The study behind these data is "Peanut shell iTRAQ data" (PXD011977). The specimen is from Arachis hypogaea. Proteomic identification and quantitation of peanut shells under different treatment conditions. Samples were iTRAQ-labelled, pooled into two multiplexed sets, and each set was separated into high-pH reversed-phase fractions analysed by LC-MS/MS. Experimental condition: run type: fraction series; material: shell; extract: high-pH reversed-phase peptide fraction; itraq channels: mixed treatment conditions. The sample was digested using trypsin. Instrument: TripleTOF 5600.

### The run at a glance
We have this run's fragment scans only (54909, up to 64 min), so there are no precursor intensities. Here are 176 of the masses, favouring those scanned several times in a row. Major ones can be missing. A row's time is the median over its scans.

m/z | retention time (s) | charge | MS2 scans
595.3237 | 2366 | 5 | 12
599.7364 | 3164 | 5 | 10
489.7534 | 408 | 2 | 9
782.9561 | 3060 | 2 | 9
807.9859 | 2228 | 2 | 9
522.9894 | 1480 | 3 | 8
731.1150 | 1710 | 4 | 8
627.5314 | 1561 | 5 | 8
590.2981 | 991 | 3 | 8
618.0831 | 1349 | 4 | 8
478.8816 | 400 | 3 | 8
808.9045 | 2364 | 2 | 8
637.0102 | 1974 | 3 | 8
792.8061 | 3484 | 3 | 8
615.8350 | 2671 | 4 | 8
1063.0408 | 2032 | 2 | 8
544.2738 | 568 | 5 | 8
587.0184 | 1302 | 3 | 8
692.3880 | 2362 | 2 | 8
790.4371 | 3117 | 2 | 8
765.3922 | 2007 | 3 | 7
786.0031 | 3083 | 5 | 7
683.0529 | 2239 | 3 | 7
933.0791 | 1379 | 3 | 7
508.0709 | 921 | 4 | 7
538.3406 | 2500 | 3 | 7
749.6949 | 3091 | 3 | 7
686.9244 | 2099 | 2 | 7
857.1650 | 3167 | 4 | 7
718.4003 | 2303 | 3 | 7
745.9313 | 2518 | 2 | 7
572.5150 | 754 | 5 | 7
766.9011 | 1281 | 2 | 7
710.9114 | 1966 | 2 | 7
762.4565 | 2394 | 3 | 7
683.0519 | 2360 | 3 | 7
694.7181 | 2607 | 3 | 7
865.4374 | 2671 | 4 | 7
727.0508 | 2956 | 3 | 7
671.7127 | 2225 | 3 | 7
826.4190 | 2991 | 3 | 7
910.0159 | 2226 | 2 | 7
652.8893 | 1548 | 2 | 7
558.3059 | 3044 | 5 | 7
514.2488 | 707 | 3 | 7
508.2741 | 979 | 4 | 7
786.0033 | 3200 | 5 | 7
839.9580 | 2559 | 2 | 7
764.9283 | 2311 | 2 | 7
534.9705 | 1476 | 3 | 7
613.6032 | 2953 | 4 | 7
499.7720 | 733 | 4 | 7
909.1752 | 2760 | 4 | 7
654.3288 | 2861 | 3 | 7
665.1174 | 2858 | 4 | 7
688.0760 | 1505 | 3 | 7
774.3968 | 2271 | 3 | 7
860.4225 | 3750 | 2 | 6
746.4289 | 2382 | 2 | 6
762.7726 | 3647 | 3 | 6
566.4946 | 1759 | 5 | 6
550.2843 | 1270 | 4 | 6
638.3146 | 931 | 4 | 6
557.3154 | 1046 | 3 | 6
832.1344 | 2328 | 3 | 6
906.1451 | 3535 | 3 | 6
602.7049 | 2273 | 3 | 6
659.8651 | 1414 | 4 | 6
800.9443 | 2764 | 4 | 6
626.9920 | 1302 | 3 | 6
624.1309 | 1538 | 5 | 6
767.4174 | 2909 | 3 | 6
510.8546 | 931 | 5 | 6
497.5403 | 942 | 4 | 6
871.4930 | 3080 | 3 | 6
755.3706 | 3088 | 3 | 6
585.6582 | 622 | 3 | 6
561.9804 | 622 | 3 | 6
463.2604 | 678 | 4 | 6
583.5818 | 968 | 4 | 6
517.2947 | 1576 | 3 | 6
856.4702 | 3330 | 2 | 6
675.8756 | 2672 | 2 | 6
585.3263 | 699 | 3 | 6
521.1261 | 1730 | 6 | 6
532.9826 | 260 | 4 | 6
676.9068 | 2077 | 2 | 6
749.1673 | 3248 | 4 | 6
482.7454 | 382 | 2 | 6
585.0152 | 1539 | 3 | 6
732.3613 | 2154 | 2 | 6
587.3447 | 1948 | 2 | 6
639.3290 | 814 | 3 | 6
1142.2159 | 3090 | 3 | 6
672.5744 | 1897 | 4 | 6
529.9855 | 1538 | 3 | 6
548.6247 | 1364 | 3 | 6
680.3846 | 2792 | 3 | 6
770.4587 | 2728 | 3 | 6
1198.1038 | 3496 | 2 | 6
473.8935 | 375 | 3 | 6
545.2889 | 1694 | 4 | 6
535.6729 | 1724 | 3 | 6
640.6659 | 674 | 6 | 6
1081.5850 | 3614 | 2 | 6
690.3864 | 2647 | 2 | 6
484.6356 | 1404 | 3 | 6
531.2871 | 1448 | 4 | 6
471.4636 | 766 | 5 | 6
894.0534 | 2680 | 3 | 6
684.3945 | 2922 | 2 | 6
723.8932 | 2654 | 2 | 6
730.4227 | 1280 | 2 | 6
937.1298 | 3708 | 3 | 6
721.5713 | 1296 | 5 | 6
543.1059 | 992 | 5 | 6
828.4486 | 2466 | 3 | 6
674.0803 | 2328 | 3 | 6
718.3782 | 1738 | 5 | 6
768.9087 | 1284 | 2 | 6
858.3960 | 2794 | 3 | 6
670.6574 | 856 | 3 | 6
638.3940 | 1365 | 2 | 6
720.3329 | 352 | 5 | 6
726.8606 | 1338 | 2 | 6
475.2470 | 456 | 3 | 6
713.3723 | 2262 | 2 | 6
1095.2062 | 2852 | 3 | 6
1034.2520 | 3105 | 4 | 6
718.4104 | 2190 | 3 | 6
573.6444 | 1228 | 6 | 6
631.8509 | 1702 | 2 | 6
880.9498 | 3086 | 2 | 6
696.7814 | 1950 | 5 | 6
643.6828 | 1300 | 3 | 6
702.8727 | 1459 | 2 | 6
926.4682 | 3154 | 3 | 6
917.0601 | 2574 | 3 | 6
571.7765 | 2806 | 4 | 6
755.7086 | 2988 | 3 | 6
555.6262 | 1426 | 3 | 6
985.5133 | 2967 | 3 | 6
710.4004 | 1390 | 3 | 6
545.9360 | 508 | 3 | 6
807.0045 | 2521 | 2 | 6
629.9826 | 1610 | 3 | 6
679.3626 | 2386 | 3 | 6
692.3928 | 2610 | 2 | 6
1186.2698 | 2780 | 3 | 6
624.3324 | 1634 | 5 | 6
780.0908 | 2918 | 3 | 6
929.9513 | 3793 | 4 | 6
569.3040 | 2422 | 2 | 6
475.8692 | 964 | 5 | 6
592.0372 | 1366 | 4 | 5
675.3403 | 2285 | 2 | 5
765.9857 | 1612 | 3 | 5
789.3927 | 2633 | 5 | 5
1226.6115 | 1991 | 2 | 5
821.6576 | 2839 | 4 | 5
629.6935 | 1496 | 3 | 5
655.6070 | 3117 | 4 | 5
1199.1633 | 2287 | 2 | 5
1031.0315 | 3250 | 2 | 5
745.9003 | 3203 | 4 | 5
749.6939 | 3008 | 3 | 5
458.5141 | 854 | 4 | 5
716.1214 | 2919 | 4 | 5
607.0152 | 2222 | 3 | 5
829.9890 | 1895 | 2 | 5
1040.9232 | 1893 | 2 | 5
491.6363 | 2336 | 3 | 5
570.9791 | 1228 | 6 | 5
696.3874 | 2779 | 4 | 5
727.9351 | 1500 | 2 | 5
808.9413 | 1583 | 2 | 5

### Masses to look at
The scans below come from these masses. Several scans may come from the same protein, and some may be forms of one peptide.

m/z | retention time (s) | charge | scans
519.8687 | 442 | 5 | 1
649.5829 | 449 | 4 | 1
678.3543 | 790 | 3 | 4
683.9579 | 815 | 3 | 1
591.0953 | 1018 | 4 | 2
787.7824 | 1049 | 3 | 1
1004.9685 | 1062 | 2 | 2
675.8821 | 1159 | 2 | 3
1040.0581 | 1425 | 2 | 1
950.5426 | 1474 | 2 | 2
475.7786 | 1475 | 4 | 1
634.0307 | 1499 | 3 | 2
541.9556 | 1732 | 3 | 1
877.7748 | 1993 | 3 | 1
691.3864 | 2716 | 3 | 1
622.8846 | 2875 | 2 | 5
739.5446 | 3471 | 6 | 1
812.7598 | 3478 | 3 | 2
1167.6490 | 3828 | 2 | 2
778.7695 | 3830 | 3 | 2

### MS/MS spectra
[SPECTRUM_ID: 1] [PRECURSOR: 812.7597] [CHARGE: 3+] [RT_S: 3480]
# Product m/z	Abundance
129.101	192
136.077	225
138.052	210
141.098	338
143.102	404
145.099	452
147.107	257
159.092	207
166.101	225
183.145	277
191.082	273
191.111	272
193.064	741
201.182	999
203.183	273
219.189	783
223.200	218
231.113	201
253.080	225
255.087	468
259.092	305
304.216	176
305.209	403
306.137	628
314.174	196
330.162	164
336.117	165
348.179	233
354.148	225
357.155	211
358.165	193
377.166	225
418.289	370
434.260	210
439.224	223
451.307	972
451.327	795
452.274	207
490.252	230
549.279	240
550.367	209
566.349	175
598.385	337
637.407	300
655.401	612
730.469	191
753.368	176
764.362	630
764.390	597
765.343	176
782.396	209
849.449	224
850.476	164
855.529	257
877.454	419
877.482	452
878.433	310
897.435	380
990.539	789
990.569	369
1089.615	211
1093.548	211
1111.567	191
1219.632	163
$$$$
Identified fragments:
| m/z | ion |
|---|---|
| 451.327 | y1 +K[iTRAQ8plex] |
| 598.385 | y2 +F |
| 655.401 | y3 +G |
| 855.529 | y5 +SL |
| 434.260 | b1 +[iTRAQ8plex]-E |
| 549.279 | b2 +N[Deamidated] |
| 764.362 | b4 +TN |
| 877.454 | b5 +I |
| 990.539 | b6 +I |
| 1089.615 | b7 +V |
| 330.162 | internal VET |
Call: [iTRAQ8plex]-EN[Deamidated]TNIIVETFDSLGFK[iTRAQ8plex]
ID confidence: very likely
Alternative assignments: [iTRAQ8plex]-ENTN[Deamidated]IIVETFDSLGFK[iTRAQ8plex] (long shot)

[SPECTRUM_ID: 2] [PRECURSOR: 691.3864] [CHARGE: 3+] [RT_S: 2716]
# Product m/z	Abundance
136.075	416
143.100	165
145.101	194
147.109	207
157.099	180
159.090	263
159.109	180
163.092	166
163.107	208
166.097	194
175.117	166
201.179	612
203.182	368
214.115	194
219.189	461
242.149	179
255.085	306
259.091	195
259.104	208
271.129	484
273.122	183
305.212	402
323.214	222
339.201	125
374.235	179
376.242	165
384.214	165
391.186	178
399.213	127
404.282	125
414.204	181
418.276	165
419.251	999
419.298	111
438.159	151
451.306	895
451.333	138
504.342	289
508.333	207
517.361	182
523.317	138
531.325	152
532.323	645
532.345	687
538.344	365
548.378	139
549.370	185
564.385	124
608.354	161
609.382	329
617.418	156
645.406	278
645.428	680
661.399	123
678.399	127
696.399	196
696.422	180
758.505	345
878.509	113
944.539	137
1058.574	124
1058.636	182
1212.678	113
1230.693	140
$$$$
Identified fragments:
| m/z | ion |
|---|---|
| 175.117 | y1 +R |
| 645.406 | y5 |
| 323.214 | y5(2+) |
| 532.345 | b2 +[iTRAQ8plex]-LN |
| 645.428 | b3 +L |
| 1212.678 | b8 |
| 504.342 | a2 |
| 617.418 | a3 |
| 305.212 | intact tag |
Call: [iTRAQ8plex]-LNLDIPQNNTFLLPR
ID confidence: very likely
Likely interfering peptide: [iTRAQ8plex]-NLILQGDATFSASK[iTRAQ8plex] [z=3] - y4 696.422, b4 758.505, y6 944.539, b9 1230.693

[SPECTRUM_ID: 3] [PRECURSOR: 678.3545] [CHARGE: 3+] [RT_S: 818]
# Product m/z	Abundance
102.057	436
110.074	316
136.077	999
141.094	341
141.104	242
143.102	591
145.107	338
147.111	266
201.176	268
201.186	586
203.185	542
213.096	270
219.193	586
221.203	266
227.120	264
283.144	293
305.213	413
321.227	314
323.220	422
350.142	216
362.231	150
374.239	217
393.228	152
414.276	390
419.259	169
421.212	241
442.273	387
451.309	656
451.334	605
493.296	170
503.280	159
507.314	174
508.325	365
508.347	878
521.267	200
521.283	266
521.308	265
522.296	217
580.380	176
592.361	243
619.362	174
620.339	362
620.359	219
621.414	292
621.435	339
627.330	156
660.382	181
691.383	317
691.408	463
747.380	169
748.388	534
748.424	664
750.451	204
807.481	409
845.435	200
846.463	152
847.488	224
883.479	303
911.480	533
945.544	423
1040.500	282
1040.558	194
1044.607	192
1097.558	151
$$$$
Identified fragments: none made
Call: no peptide assigned

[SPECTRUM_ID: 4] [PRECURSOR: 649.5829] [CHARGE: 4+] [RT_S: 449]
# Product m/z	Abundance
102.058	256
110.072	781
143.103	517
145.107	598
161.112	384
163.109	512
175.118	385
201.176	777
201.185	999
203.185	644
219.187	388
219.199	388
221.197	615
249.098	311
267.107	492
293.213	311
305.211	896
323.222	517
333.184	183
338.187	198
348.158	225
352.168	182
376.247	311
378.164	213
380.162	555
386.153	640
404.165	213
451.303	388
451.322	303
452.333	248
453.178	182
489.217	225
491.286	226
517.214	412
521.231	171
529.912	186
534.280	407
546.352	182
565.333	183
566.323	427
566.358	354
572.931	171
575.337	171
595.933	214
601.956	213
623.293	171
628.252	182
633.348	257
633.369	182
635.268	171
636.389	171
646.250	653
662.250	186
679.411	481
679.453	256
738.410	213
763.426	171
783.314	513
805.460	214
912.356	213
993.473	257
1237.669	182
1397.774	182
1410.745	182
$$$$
Identified fragments:
| m/z | ion |
|---|---|
| 451.322 | y1 +K[iTRAQ8plex] |
| 380.162 | b3 +[Acetyl]-AEH |
| 517.214 | b4 +H |
| 646.250 | b5 +E |
| 783.314 | b6 +H |
| 912.356 | b7 +E |
| 529.912 | b11(3+) |
| 572.931 | b12(3+) +E |
| 601.956 | b13(3+) +S |
| 628.252 | b5-H2O |
| 352.168 | a3 |
| 489.217 | a4 |
| 110.072 | imm(H) |
| 305.211 | intact tag |
Call: [Acetyl]-AEHHEHEEGK[iTRAQ8plex]GESLLDK[iTRAQ8plex]
ID confidence: near certain

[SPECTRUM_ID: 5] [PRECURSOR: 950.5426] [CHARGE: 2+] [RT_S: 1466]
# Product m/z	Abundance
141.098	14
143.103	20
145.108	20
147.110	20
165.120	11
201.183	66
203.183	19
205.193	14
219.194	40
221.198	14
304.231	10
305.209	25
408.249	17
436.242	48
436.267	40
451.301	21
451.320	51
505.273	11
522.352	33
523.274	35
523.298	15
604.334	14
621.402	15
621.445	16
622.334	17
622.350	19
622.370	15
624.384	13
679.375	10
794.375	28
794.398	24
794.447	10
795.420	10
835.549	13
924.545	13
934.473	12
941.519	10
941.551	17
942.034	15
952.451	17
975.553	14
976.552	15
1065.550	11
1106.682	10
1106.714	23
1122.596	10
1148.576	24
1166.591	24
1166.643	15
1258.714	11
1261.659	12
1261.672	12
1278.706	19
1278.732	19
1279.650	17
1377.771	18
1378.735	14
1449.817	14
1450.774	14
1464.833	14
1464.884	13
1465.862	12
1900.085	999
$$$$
Identified fragments:
| m/z | ion |
|---|---|
| 451.320 | y1 +K[iTRAQ8plex] |
| 522.352 | y2 +A |
| 835.549 | y5 +TIV |
| 1106.714 | y8 +GTL |
| 1278.732 | y10 +GD |
| 1464.833 | y12 +SV |
| 436.242 | b1 +[iTRAQ8plex]-M |
| 523.274 | b2 +S |
| 622.350 | b3 +V |
| 679.375 | b4 +G |
| 794.398 | b5 +D |
| 952.451 | b7 +GT |
| 1065.550 | b8 +L |
| 1166.591 | b9 +T |
| 1378.735 | b11 +IV |
| 1449.817 | b12 +A |
| 505.273 | b2-H2O |
| 604.334 | b3-H2O |
| 934.473 | b7-H2O |
| 1148.576 | b9-H2O |
| 1261.672 | b10-H2O |
| 408.249 | a1 |
| 941.551 | p-H2O(2+) |
| 942.034 | p-NH3(2+) |
| 1900.085 | p |
| 305.209 | intact tag |
Call: [iTRAQ8plex]-MSVGDGTLTIVAK[iTRAQ8plex]
ID confidence: near certain

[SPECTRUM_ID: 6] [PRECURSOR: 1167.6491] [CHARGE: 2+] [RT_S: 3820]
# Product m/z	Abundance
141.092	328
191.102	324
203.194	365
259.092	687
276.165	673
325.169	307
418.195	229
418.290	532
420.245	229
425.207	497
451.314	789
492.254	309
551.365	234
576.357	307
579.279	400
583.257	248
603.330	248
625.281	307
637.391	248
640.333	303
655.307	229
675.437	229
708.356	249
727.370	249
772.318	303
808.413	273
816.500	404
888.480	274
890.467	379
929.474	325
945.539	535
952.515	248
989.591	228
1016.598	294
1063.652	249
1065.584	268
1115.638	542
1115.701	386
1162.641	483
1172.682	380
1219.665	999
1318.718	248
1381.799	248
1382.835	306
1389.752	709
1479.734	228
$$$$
Identified fragments:
| m/z | ion |
|---|---|
| 276.165 | y2 +TR |
| 579.279 | y5 +STD |
| 952.515 | y8 +IFL |
| 1065.584 | y9 +I |
| 1162.641 | y10 +P |
| 1219.665 | y11 +G |
| 1318.718 | y12 +V |
| 1389.752 | y13 +A |
| 418.290 | b1 +[iTRAQ8plex]-I |
| 816.500 | b5 |
| 945.539 | b6 +E |
| 1016.598 | b7 +A |
| 1172.682 | b9 +VG |
| 1382.835 | b11 +PI |
| 576.357 | a3 |
Call: [iTRAQ8plex]-IGEVLEAVGPIIFLSTDTR
ID confidence: near certain

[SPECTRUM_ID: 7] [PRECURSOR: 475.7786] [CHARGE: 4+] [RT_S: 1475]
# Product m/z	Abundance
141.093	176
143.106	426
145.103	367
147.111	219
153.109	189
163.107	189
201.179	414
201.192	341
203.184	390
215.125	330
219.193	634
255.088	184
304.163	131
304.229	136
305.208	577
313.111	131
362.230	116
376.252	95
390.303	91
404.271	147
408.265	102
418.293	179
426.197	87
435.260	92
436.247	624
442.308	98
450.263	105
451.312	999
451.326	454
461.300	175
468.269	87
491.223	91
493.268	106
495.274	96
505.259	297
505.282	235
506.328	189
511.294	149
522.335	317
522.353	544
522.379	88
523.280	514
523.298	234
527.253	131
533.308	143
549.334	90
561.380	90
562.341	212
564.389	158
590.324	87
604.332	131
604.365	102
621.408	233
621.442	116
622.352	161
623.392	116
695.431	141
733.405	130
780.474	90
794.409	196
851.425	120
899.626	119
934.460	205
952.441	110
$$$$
The same neutral mass as scan 5, in a different charge state and at about the same time. The peaks in common include that scan's b1, b2, b3, b5, y1 and y2.
Identified fragments:
| m/z | ion |
|---|---|
| 451.312 | y1 +K[iTRAQ8plex] |
| 522.353 | y2 +A |
| 436.247 | b1 +[iTRAQ8plex]-M |
| 523.280 | b2 +S |
| 622.352 | b3 +V |
| 794.409 | b5 +GD |
| 851.425 | b6 +G |
| 505.282 | b2-H2O |
| 604.332 | b3-H2O |
| 934.460 | b7-H2O |
| 408.265 | a1 |
| 305.208 | intact tag |
Call: [iTRAQ8plex]-MSVGDGTLTIVAK[iTRAQ8plex]
ID confidence: near certain

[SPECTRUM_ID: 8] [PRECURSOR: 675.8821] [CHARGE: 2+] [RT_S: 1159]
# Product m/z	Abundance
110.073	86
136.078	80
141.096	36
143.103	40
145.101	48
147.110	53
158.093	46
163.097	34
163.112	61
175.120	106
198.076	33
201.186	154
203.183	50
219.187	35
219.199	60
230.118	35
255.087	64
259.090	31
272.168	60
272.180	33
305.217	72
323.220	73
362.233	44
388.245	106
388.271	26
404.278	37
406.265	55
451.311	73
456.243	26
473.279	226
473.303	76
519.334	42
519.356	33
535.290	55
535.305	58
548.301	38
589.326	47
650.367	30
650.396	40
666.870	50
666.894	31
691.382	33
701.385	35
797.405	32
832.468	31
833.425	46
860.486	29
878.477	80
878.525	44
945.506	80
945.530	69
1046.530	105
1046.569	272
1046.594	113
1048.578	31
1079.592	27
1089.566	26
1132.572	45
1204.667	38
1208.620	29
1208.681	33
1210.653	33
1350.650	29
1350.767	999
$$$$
Identified fragments:
| m/z | ion |
|---|---|
| 175.120 | y1 +R |
| 473.279 | y4 +VQA |
| 701.385 | y6 +ID |
| 945.530 | y8 +LM |
| 406.265 | b1 +[iTRAQ8plex]-T |
| 519.334 | b2 +L |
| 650.396 | b3 +M |
| 158.093 | y1-NH3 |
| 860.486 | b5-H2O |
| 666.894 | p-H2O(2+) |
Call: [iTRAQ8plex]-TLMIDVQAR
ID confidence: very likely

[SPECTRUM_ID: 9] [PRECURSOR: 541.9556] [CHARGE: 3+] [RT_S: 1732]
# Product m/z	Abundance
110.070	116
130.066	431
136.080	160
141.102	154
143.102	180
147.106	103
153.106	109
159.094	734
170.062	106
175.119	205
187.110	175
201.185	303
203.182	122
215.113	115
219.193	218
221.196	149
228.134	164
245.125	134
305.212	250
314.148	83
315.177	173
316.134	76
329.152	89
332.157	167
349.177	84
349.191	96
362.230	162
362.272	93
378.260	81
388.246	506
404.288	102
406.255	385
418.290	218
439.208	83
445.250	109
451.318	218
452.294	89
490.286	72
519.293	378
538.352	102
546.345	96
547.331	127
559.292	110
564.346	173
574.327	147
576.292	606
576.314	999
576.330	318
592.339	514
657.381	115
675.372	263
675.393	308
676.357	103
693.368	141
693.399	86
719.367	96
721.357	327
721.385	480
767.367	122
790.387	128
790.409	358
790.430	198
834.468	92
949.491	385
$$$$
Identified fragments:
| m/z | ion |
|---|---|
| 175.119 | y1 +R |
| 349.177 | y3 +SS |
| 519.293 | y5 +GL |
| 576.314 | y6 +G |
| 675.372 | y7 +V |
| 790.409 | y8 +D |
| 406.255 | b1 +[iTRAQ8plex]-T |
| 592.339 | b2 +W |
| 721.385 | b3 +E |
| 834.468 | b4 +L |
| 949.491 | b5 +D |
| 245.125 | y2-NH3 |
| 332.157 | y3-NH3 |
| 559.292 | y6-NH3 |
| 574.327 | b2-H2O |
| 378.260 | a1 |
| 564.346 | a2 |
| 693.399 | a3 |
| 228.134 | internal GGL |
| 159.094 | imm(W) |
| 305.212 | intact tag |
Call: [iTRAQ8plex]-TWELDVGGLSSR
ID confidence: near certain

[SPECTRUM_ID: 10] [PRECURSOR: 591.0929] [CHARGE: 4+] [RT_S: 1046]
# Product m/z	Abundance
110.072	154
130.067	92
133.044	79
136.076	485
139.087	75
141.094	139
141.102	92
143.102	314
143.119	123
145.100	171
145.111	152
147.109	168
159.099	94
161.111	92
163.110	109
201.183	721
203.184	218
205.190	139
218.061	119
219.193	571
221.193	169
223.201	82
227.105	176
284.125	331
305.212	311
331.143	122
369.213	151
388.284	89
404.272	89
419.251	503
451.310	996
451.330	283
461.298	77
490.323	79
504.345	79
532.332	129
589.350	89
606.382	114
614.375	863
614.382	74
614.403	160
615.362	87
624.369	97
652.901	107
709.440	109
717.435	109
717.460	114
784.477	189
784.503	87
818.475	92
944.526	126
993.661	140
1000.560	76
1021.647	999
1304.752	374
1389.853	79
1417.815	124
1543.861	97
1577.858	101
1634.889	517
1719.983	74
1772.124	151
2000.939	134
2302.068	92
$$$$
Identified fragments:
| m/z | ion |
|---|---|
| 451.310 | y1 +K[iTRAQ8plex] |
| 614.382 | y2 +Y |
| 784.477 | y4 +GL |
| 944.526 | y5 +C[Carbamidomethyl] |
| 419.251 | b1 +[iTRAQ8plex]-N |
| 532.332 | b2 +I |
| 589.350 | b3 +G |
| 1021.647 | b4 +K[iTRAQ8plex] |
| 624.369 | b6(2+) +PE |
| 1304.752 | b7 +G |
| 652.901 | b7(2+) |
| 709.440 | b8(2+) +I |
| 1577.858 | b9 +C[Carbamidomethyl] |
| 1634.889 | b10 +G |
| 615.362 | b6-H2O(2+) |
| 504.345 | a2 |
| 136.076 | imm(Y) |
Call: [iTRAQ8plex]-NIGK[iTRAQ8plex]PEGIC[Carbamidomethyl]GLYK[iTRAQ8plex]
ID confidence: near certain

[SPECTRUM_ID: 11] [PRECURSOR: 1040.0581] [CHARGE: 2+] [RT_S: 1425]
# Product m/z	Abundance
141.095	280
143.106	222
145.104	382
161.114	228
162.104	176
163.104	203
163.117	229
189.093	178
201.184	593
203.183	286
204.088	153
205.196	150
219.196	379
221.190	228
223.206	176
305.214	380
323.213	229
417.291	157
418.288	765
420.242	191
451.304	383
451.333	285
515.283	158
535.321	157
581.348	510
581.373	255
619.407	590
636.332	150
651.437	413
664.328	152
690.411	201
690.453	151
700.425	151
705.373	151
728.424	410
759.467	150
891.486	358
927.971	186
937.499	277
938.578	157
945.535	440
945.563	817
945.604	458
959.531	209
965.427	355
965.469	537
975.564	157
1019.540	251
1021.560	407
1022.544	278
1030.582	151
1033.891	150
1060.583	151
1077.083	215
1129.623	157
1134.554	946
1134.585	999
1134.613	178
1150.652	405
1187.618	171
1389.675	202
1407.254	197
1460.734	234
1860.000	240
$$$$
Identified fragments:
| m/z | ion |
|---|---|
| 619.407 | y3 +PAK[iTRAQ8plex] |
| 690.453 | y4 +A |
| 945.563 | y7 +PGT |
| 1060.583 | y8 +D |
| 418.288 | b1 +[iTRAQ8plex]-L |
| 581.348 | b2 +Y |
| 728.424 | b3 +F |
| 891.486 | b4 +Y |
| 1019.540 | b5 +Q |
| 1134.585 | b6 +D |
| 1389.675 | b9 +PGT |
| 1460.734 | b10 +A |
| 700.425 | a3 |
Call: [iTRAQ8plex]-LYFYQDPGTAPAK[iTRAQ8plex]
ID confidence: near certain

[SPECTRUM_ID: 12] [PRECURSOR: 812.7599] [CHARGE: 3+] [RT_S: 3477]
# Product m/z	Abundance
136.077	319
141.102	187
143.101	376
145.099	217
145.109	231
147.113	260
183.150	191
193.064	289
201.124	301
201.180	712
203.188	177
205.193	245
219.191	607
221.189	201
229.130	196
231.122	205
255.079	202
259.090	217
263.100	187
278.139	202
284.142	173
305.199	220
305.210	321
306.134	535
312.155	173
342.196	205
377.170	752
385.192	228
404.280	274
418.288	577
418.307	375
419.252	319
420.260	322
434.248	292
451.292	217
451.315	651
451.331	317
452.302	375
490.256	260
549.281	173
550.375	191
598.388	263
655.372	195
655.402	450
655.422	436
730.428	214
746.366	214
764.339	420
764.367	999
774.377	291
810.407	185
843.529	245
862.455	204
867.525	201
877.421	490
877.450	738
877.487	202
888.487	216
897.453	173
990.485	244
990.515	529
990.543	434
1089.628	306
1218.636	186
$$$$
Same precursor as scan 1 and at about the same time. Recurring here: that scan's b2, b4, b5, b6, b7, y1, y2 and y3.
Identified fragments:
| m/z | ion |
|---|---|
| 451.315 | y1 +K[iTRAQ8plex] |
| 598.388 | y2 +F |
| 655.402 | y3 +G |
| 434.248 | b1 +[iTRAQ8plex]-E |
| 549.281 | b2 +N[Deamidated] |
| 764.367 | b4 +TN |
| 877.450 | b5 +I |
| 990.543 | b6 +I |
| 1089.628 | b7 +V |
| 1218.636 | b8 +E |
| 419.252 | y5-H2O(2+) |
| 746.366 | b4-H2O |
| 305.210 | intact tag |
Call: [iTRAQ8plex]-EN[Deamidated]TNIIVETFDSLGFK[iTRAQ8plex]
ID confidence: very likely
Alternative assignments: [iTRAQ8plex]-ENTN[Deamidated]IIVETFDSLGFK[iTRAQ8plex] (long shot)

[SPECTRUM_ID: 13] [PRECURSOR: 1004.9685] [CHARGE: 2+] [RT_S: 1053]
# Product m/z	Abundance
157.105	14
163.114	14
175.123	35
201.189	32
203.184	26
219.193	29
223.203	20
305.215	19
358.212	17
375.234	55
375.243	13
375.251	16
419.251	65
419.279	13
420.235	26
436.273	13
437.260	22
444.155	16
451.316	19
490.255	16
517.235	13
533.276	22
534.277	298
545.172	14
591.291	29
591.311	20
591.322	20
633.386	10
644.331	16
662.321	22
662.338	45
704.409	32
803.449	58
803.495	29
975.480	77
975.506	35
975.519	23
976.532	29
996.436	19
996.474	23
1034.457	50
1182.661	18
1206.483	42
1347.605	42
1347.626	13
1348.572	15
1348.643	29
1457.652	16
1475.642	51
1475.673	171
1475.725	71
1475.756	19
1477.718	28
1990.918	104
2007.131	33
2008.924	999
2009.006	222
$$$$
Identified fragments:
| m/z | ion |
|---|---|
| 375.234 | y3 +VTR |
| 490.255 | y4 +D |
| 803.449 | y7 +VLT |
| 975.506 | y9 +GD |
| 1347.626 | y12 +PC[Carbamidomethyl]D |
| 1475.673 | y14 +GA |
| 419.251 | b1 +[iTRAQ8plex]-N |
| 534.277 | b2 +N[Deamidated] |
| 591.311 | b3 +G |
| 662.338 | b4 +A |
| 1034.457 | b7 +PC[Carbamidomethyl]D |
| 1206.483 | b9 +GD |
| 358.212 | y3-NH3 |
| 1457.652 | y14-H2O |
| 644.331 | b4-H2O |
| 996.474 | p-NH3(2+) |
| 444.155 | internal APC[Carbamidomethyl]D |
Call: [iTRAQ8plex]-NN[Deamidated]GAPC[Carbamidomethyl]DGDVLTDVTR
ID confidence: near certain

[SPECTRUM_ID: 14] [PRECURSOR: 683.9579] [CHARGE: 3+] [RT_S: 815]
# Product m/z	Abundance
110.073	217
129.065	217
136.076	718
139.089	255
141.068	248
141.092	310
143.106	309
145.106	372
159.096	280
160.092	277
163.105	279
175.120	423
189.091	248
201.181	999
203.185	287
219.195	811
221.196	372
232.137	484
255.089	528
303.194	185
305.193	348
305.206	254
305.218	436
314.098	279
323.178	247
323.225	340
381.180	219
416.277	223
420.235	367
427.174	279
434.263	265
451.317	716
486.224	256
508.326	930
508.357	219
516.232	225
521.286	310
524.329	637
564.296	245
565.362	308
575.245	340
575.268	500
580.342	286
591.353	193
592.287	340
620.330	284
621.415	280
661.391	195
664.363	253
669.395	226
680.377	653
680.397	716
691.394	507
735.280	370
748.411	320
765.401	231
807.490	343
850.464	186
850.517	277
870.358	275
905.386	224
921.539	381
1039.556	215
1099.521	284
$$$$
Identified fragments:
| m/z | ion |
|---|---|
| 175.120 | y1 +R |
| 232.137 | y2 +G |
| 575.268 | y5 +PMD |
| 735.280 | y6 +C[Carbamidomethyl] |
| 905.386 | y8 +GL |
| 420.235 | b1 +[iTRAQ8plex]-N[Deamidated] |
| 592.287 | b3 +GN[Deamidated] |
| 870.358 | b5 +YD |
| 564.296 | a3 |
| 136.076 | imm(Y) |
Call: [iTRAQ8plex]-N[Deamidated]GN[Deamidated]YDTSSGLC[Carbamidomethyl]PMDGR
ID confidence: likely

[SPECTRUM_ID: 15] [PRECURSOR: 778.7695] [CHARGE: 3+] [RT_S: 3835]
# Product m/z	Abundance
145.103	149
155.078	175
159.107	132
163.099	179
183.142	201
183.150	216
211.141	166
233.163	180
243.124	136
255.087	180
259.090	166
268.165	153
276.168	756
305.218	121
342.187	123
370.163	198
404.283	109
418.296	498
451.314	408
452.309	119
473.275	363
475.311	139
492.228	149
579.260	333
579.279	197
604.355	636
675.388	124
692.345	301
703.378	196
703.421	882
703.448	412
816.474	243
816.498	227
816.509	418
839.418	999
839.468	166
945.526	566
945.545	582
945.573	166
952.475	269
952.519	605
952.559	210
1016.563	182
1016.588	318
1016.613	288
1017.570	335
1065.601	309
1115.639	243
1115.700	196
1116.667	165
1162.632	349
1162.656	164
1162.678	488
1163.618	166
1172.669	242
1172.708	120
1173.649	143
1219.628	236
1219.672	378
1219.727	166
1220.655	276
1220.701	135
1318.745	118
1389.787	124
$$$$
Same neutral mass as scan 6, in a different charge state and at about the same time. Shared peaks include that scan's b9, y2, y5, y8, y9, y10, y11 and y12.
Identified fragments:
| m/z | ion |
|---|---|
| 276.168 | y2 +TR |
| 579.279 | y5 +STD |
| 692.345 | y6 +L |
| 839.418 | y7 +F |
| 952.519 | y8 +I |
| 1065.601 | y9 +I |
| 1162.656 | y10 +P |
| 1219.672 | y11 +G |
| 1318.745 | y12 +V |
| 1389.787 | y13 +A |
| 418.296 | b1 +[iTRAQ8plex]-I |
| 475.311 | b2 +G |
| 604.355 | b3 +E |
| 703.421 | b4 +V |
| 816.509 | b5 +L |
| 945.545 | b6 +E |
| 1016.588 | b7 +A |
| 1172.669 | b9 +VG |
| 183.150 | internal PI-CO |
| 211.141 | internal PI |
| 268.165 | internal GPI |
Call: [iTRAQ8plex]-IGEVLEAVGPIIFLSTDTR
ID confidence: near certain

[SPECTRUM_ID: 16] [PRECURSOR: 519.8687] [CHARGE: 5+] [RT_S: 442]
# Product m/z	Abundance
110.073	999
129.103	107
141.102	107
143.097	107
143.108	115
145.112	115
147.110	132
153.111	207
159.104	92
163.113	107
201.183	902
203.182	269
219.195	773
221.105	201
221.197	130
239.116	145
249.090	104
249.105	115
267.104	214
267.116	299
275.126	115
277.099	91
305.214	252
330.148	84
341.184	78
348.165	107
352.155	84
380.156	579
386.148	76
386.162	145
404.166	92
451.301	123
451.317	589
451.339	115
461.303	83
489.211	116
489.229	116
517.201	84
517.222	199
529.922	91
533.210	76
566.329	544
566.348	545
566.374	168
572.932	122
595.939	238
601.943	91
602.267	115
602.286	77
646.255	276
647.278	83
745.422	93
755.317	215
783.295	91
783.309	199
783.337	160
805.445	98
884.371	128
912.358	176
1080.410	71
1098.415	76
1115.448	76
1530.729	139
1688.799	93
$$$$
The same neutral mass as scan 4, in a different charge state and at about the same time. The peaks in common include that scan's b4, b5, b6, b7, b11(3+), b12(3+), b13(3+) and y1.
Identified fragments:
| m/z | ion |
|---|---|
| 451.317 | y1 +K[iTRAQ8plex] |
| 566.348 | y2 +D |
| 380.156 | b3 +[Acetyl]-AEH |
| 517.222 | b4 +H |
| 646.255 | b5 +E |
| 783.309 | b6 +H |
| 912.358 | b7 +E |
| 1098.415 | b9 +EG |
| 1530.729 | b10 +K[iTRAQ8plex] |
| 529.922 | b11(3+) +G |
| 572.932 | b12(3+) +E |
| 601.943 | b13(3+) +S |
| 1080.410 | b9-H2O |
| 352.155 | a3 |
| 755.317 | a6 |
| 404.166 | internal EHH |
| 533.210 | internal EHHE |
| 110.073 | imm(H) |
| 305.214 | intact tag |
Call: [Acetyl]-AEHHEHEEGK[iTRAQ8plex]GESLLDK[iTRAQ8plex]
ID confidence: near certain

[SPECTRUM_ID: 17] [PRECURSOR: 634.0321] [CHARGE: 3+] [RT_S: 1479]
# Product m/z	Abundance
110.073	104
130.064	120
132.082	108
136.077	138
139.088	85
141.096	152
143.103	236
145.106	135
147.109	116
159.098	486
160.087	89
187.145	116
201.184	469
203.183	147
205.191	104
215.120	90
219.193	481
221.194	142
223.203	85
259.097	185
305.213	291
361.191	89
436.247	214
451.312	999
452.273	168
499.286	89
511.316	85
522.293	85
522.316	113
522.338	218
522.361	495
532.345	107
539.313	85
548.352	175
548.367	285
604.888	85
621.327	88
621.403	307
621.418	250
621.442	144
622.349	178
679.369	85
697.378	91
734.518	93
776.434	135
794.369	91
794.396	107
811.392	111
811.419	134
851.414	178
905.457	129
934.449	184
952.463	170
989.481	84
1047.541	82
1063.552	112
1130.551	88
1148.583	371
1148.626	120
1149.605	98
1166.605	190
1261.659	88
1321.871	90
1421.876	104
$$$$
Same neutral mass as scan 5, at another charge and at about the same time. Shared peaks include that scan's b1, b3, b4, b5, b7, b9 and y1.
Identified fragments:
| m/z | ion |
|---|---|
| 451.312 | y1 +K[iTRAQ8plex] |
| 621.418 | y3 +VA |
| 436.247 | b1 +[iTRAQ8plex]-M |
| 622.349 | b3 +SV |
| 679.369 | b4 +G |
| 794.396 | b5 +D |
| 851.414 | b6 +G |
| 952.463 | b7 +T |
| 1166.605 | b9 +LT |
| 934.449 | b7-H2O |
| 1047.541 | b8-H2O |
| 1148.583 | b9-H2O |
| 1261.659 | b10-H2O |
Call: [iTRAQ8plex]-MSVGDGTLTIVAK[iTRAQ8plex]
ID confidence: near certain

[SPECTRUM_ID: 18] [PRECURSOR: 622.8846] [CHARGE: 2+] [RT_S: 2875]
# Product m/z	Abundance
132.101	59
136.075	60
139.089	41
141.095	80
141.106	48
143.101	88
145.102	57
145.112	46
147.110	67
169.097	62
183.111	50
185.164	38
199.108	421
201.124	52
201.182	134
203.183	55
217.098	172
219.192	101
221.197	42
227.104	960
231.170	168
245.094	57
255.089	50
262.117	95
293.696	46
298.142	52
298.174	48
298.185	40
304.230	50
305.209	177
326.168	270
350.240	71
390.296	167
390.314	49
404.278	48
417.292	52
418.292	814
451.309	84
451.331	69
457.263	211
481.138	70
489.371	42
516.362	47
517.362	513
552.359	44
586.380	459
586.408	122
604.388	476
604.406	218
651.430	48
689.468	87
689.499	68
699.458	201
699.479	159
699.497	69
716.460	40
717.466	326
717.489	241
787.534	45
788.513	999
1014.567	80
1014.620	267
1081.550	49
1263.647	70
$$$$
Identified fragments:
| m/z | ion |
|---|---|
| 132.101 | y1 +L |
| 231.170 | y2 +V |
| 457.263 | y4 +PE |
| 418.292 | b1 +[iTRAQ8plex]-I |
| 517.362 | b2 +V |
| 604.388 | b3 +S |
| 717.489 | b4 +L |
| 788.513 | b5 +A |
| 1014.620 | b7 +PE |
| 586.380 | b3-H2O |
| 699.479 | b4-H2O |
| 390.296 | a1 |
| 489.371 | a2 |
| 169.097 | internal AP |
| 183.111 | internal SL-H2O |
| 201.124 | internal SL |
| 326.168 | internal PEV |
| 305.209 | intact tag |
Call: [iTRAQ8plex]-IVSLAPEVL
ID confidence: near certain

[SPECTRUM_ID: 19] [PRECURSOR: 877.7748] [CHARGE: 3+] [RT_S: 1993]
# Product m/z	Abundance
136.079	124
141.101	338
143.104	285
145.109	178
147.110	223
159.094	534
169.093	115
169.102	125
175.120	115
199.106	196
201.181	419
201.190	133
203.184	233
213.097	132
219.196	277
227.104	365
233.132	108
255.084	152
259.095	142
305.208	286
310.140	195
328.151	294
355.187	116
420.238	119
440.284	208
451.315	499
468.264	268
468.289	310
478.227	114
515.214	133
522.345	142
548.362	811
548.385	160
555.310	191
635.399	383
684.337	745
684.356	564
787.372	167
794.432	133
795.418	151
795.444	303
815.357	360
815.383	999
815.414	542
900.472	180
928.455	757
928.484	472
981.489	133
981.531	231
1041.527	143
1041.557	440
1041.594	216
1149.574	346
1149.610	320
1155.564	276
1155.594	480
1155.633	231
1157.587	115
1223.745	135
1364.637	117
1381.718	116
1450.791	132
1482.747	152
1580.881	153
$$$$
Identified fragments:
| m/z | ion |
|---|---|
| 451.315 | y1 +K[iTRAQ8plex] |
| 548.362 | y2 +P |
| 635.399 | y3 +S |
| 795.444 | y4 +C[Carbamidomethyl] |
| 981.531 | y5 +W |
| 1149.610 | y7 +PA |
| 555.310 | b2 +[iTRAQ8plex]-YS |
| 684.356 | b3 +E |
| 815.383 | b4 +M |
| 928.484 | b5 +I |
| 1041.557 | b6 +I |
| 1155.594 | b7 +N |
| 1381.718 | b9 +PE |
| 1482.747 | b10 +T |
| 787.372 | y11-NH3(2+) |
| 900.472 | y13-NH3(2+) |
| 440.284 | a1 |
| 199.106 | internal TP |
| 227.104 | internal PE |
| 310.140 | internal PET-H2O |
| 328.151 | internal PET |
| 159.094 | imm(W) |
Call: [iTRAQ8plex]-YSEMIINPETPAWC[Carbamidomethyl]SPK[iTRAQ8plex]
ID confidence: near certain

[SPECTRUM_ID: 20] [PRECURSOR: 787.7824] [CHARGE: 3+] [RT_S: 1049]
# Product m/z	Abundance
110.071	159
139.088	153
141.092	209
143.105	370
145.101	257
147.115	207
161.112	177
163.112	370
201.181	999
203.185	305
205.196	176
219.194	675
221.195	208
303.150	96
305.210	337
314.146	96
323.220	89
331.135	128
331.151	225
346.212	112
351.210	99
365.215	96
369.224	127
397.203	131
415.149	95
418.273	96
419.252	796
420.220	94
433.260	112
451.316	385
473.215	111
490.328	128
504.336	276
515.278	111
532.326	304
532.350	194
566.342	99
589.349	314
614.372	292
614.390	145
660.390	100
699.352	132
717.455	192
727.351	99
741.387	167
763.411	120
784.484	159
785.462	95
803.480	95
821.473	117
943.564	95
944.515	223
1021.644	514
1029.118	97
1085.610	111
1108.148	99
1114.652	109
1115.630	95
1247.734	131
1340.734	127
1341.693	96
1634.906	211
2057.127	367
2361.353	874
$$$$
The same neutral mass as scan 10, in a different charge state and at about the same time. Shared peaks include scan 10's b1, b4, b10, y1, y2, y4 and y5.
Identified fragments:
| m/z | ion |
|---|---|
| 451.316 | y1 +K[iTRAQ8plex] |
| 614.390 | y2 +Y |
| 784.484 | y4 +GL |
| 944.515 | y5 +C[Carbamidomethyl] |
| 1340.734 | y9 |
| 419.252 | b1 +[iTRAQ8plex]-N |
| 532.350 | b2 +I |
| 1021.644 | b4 +GK[iTRAQ8plex] |
| 1247.734 | b6 +PE |
| 1634.906 | b10 |
| 504.336 | a2 |
| 2361.353 | p |
| 397.203 | internal PEGI |
| 305.210 | intact tag |
Call: [iTRAQ8plex]-NIGK[iTRAQ8plex]PEGIC[Carbamidomethyl]GLYK[iTRAQ8plex]
ID confidence: near certain

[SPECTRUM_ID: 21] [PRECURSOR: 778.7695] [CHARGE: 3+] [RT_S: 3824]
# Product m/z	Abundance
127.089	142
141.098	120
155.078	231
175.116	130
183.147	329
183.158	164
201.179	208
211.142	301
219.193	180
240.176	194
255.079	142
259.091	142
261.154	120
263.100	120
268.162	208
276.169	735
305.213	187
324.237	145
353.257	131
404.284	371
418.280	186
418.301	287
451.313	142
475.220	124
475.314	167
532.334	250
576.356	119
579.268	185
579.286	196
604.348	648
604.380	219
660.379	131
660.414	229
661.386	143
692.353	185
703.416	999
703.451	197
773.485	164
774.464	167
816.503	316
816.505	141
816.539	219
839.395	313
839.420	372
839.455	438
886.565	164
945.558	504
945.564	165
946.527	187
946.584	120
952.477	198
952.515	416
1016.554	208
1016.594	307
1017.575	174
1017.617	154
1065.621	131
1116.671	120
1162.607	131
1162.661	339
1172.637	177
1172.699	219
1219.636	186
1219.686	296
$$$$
The same precursor as scan 15 and at about the same time. The peaks in common include scan 15's b7, y2, y5, y6, y7, y8, y10 and y11.
Identified fragments:
| m/z | ion |
|---|---|
| 175.116 | y1 +R |
| 276.169 | y2 +T |
| 579.268 | y5 +STD |
| 692.353 | y6 +L |
| 839.420 | y7 +F |
| 952.515 | y8 +I |
| 1162.661 | y10 +PI |
| 1219.686 | y11 +G |
| 418.301 | b1 +[iTRAQ8plex]-I |
| 475.314 | b2 +G |
| 703.416 | b4 +EV |
| 816.505 | b5 +L |
| 945.558 | b6 +E |
| 1016.594 | b7 +A |
| 1172.699 | b9 +VG |
| 475.220 | y4-NH3 |
| 576.356 | a3 |
| 305.213 | intact tag |
Call: [iTRAQ8plex]-IGEVLEAVGPIIFLSTDTR
ID confidence: near certain

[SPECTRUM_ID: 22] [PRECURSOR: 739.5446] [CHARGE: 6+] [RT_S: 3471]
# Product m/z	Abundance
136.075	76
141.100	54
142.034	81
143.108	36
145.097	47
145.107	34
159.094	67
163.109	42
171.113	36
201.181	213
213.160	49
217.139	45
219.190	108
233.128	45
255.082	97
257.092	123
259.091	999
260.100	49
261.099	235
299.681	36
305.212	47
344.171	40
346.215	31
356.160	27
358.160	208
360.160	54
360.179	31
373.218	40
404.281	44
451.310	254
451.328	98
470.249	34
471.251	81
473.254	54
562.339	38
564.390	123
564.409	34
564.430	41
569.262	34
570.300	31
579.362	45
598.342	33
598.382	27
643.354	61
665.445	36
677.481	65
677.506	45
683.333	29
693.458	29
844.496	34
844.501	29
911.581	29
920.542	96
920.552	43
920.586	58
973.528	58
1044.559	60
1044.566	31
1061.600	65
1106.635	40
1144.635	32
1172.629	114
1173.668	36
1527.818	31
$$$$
Identified fragments:
| m/z | ion |
|---|---|
| 451.310 | y1 +K[iTRAQ8plex] |
| 404.281 | b1 +[iTRAQ8plex]-V |
| 299.681 | b3(2+) +GH |
| 373.218 | b4(2+) +F |
| 844.496 | b5 +V |
| 973.528 | b6 +E |
| 1044.566 | b7 +A |
| 1172.629 | b8 +Q |
| 643.354 | b9(2+) +I |
| 1527.818 | b11 +LE |
| 1144.635 | a8 |
| 136.075 | imm(Y) |
| 305.212 | intact tag |
Call: [iTRAQ8plex]-VGHFVEAQILEAIGVDYVDESEALAVADEQNHINK[iTRAQ8plex] isolated at M+1
ID confidence: long shot
Alternative assignments: [iTRAQ8plex]-VGHFVEAQILEALGVDYVDESEALAVADEQNHINK[iTRAQ8plex] isolated at M+1 (long shot); [iTRAQ8plex]-VGHFVEAQILEAIGVDYVDESEALAVADEQNHIN[Deamidated]K[iTRAQ8plex] (long shot); [iTRAQ8plex]-VGHFVEAQILEAIGVDYVDESEALAVADEQN[Deamidated]HINK[iTRAQ8plex] (long shot)

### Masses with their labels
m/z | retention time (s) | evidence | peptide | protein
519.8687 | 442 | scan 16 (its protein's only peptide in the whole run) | [Acetyl]-AEHHEHEEGK[iTRAQ8plex]GESLLDK[iTRAQ8plex] | Reticulon-like protein (A0A445DU07) (rests on one peptide)
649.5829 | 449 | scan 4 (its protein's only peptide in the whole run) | [Acetyl]-AEHHEHEEGK[iTRAQ8plex]GESLLDK[iTRAQ8plex] | Reticulon-like protein (A0A445DU07) (rests on one peptide)
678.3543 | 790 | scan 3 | no label | -
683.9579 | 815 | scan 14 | [iTRAQ8plex]-N[Deamidated]GN[Deamidated]YDTSSGLC[Carbamidomethyl]PMDGR (uncertain) | DUF7705 domain-containing protein (A0A444YJ11), if the peptide is right
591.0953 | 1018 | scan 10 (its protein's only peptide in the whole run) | [iTRAQ8plex]-NIGK[iTRAQ8plex]PEGIC[Carbamidomethyl]GLYK[iTRAQ8plex] | Uncharacterized protein (A0A445BRT0) (rests on one peptide)
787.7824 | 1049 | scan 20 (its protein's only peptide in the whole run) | [iTRAQ8plex]-NIGK[iTRAQ8plex]PEGIC[Carbamidomethyl]GLYK[iTRAQ8plex] | Uncharacterized protein (A0A445BRT0) (rests on one peptide)
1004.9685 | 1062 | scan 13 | [iTRAQ8plex]-NN[Deamidated]GAPC[Carbamidomethyl]DGDVLTDVTR | DUF7705 domain-containing protein (A0A444YJ11)
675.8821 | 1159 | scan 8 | [iTRAQ8plex]-TLMIDVQAR | Polyribonucleotide nucleotidyltransferase 2, mitochondrial (A0A445D3J6)
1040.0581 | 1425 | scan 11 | [iTRAQ8plex]-LYFYQDPGTAPAK[iTRAQ8plex] | DUF7705 domain-containing protein (A0A444YJ11)
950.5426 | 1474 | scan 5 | [iTRAQ8plex]-MSVGDGTLTIVAK[iTRAQ8plex] | Polyribonucleotide nucleotidyltransferase 2, mitochondrial (A0A445D3J6)
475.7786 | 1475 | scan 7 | [iTRAQ8plex]-MSVGDGTLTIVAK[iTRAQ8plex] | Polyribonucleotide nucleotidyltransferase 2, mitochondrial (A0A445D3J6)
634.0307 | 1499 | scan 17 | [iTRAQ8plex]-MSVGDGTLTIVAK[iTRAQ8plex] | Polyribonucleotide nucleotidyltransferase 2, mitochondrial (A0A445D3J6)
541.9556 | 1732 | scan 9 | [iTRAQ8plex]-TWELDVGGLSSR | DUF7705 domain-containing protein (A0A444YJ11)
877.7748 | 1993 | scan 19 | [iTRAQ8plex]-YSEMIINPETPAWC[Carbamidomethyl]SPK[iTRAQ8plex] | DUF7705 domain-containing protein (A0A444YJ11)
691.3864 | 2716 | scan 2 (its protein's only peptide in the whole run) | [iTRAQ8plex]-LNLDIPQNNTFLLPR | Multifunctional fusion protein (A0A444YNE5) (rests on one peptide)
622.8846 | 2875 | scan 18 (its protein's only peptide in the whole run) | [iTRAQ8plex]-IVSLAPEVL | 50S ribosomal protein L14, chloroplastic (A0A445DVU6) (rests on one peptide)
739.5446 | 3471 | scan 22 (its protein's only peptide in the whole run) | [iTRAQ8plex]-VGHFVEAQILEAIGVDYVDESEALAVADEQNHINK[iTRAQ8plex] isolated at M+1 (I or L uncertain) | Pyridoxal 5'-phosphate synthase-like subunit PDX1 (A0A444XCB7) (rests on one peptide)
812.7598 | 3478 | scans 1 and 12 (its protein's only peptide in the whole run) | [iTRAQ8plex]-EN[Deamidated]TNIIVETFDSLGFK[iTRAQ8plex] (site uncertain) | Aminotransferase class I/classII large domain-containing protein (A0A445E7W0) (rests on one peptide)
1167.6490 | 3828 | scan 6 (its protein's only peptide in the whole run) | [iTRAQ8plex]-IGEVLEAVGPIIFLSTDTR | Protein NAP1 (A0A445DHC9) (rests on one peptide)
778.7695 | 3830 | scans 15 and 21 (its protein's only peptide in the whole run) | [iTRAQ8plex]-IGEVLEAVGPIIFLSTDTR | Protein NAP1 (A0A445DHC9) (rests on one peptide)

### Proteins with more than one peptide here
- Scans 5, 7, 8 and 17: 2 peptides of Polyribonucleotide nucleotidyltransferase 2, mitochondrial (Ahy_A05g023460, A0A445D3J6). These scans cover residues 234-242 and 673-685 of its 1005 residues.
- Scans 9, 11, 13 and 19: 4 peptides of DUF7705 domain-containing protein (Ahy_B06g080789, A0A444YJ11). These scans cover residues 333-365 and 453-477 of its 514 residues. Scan 14 may belong here too.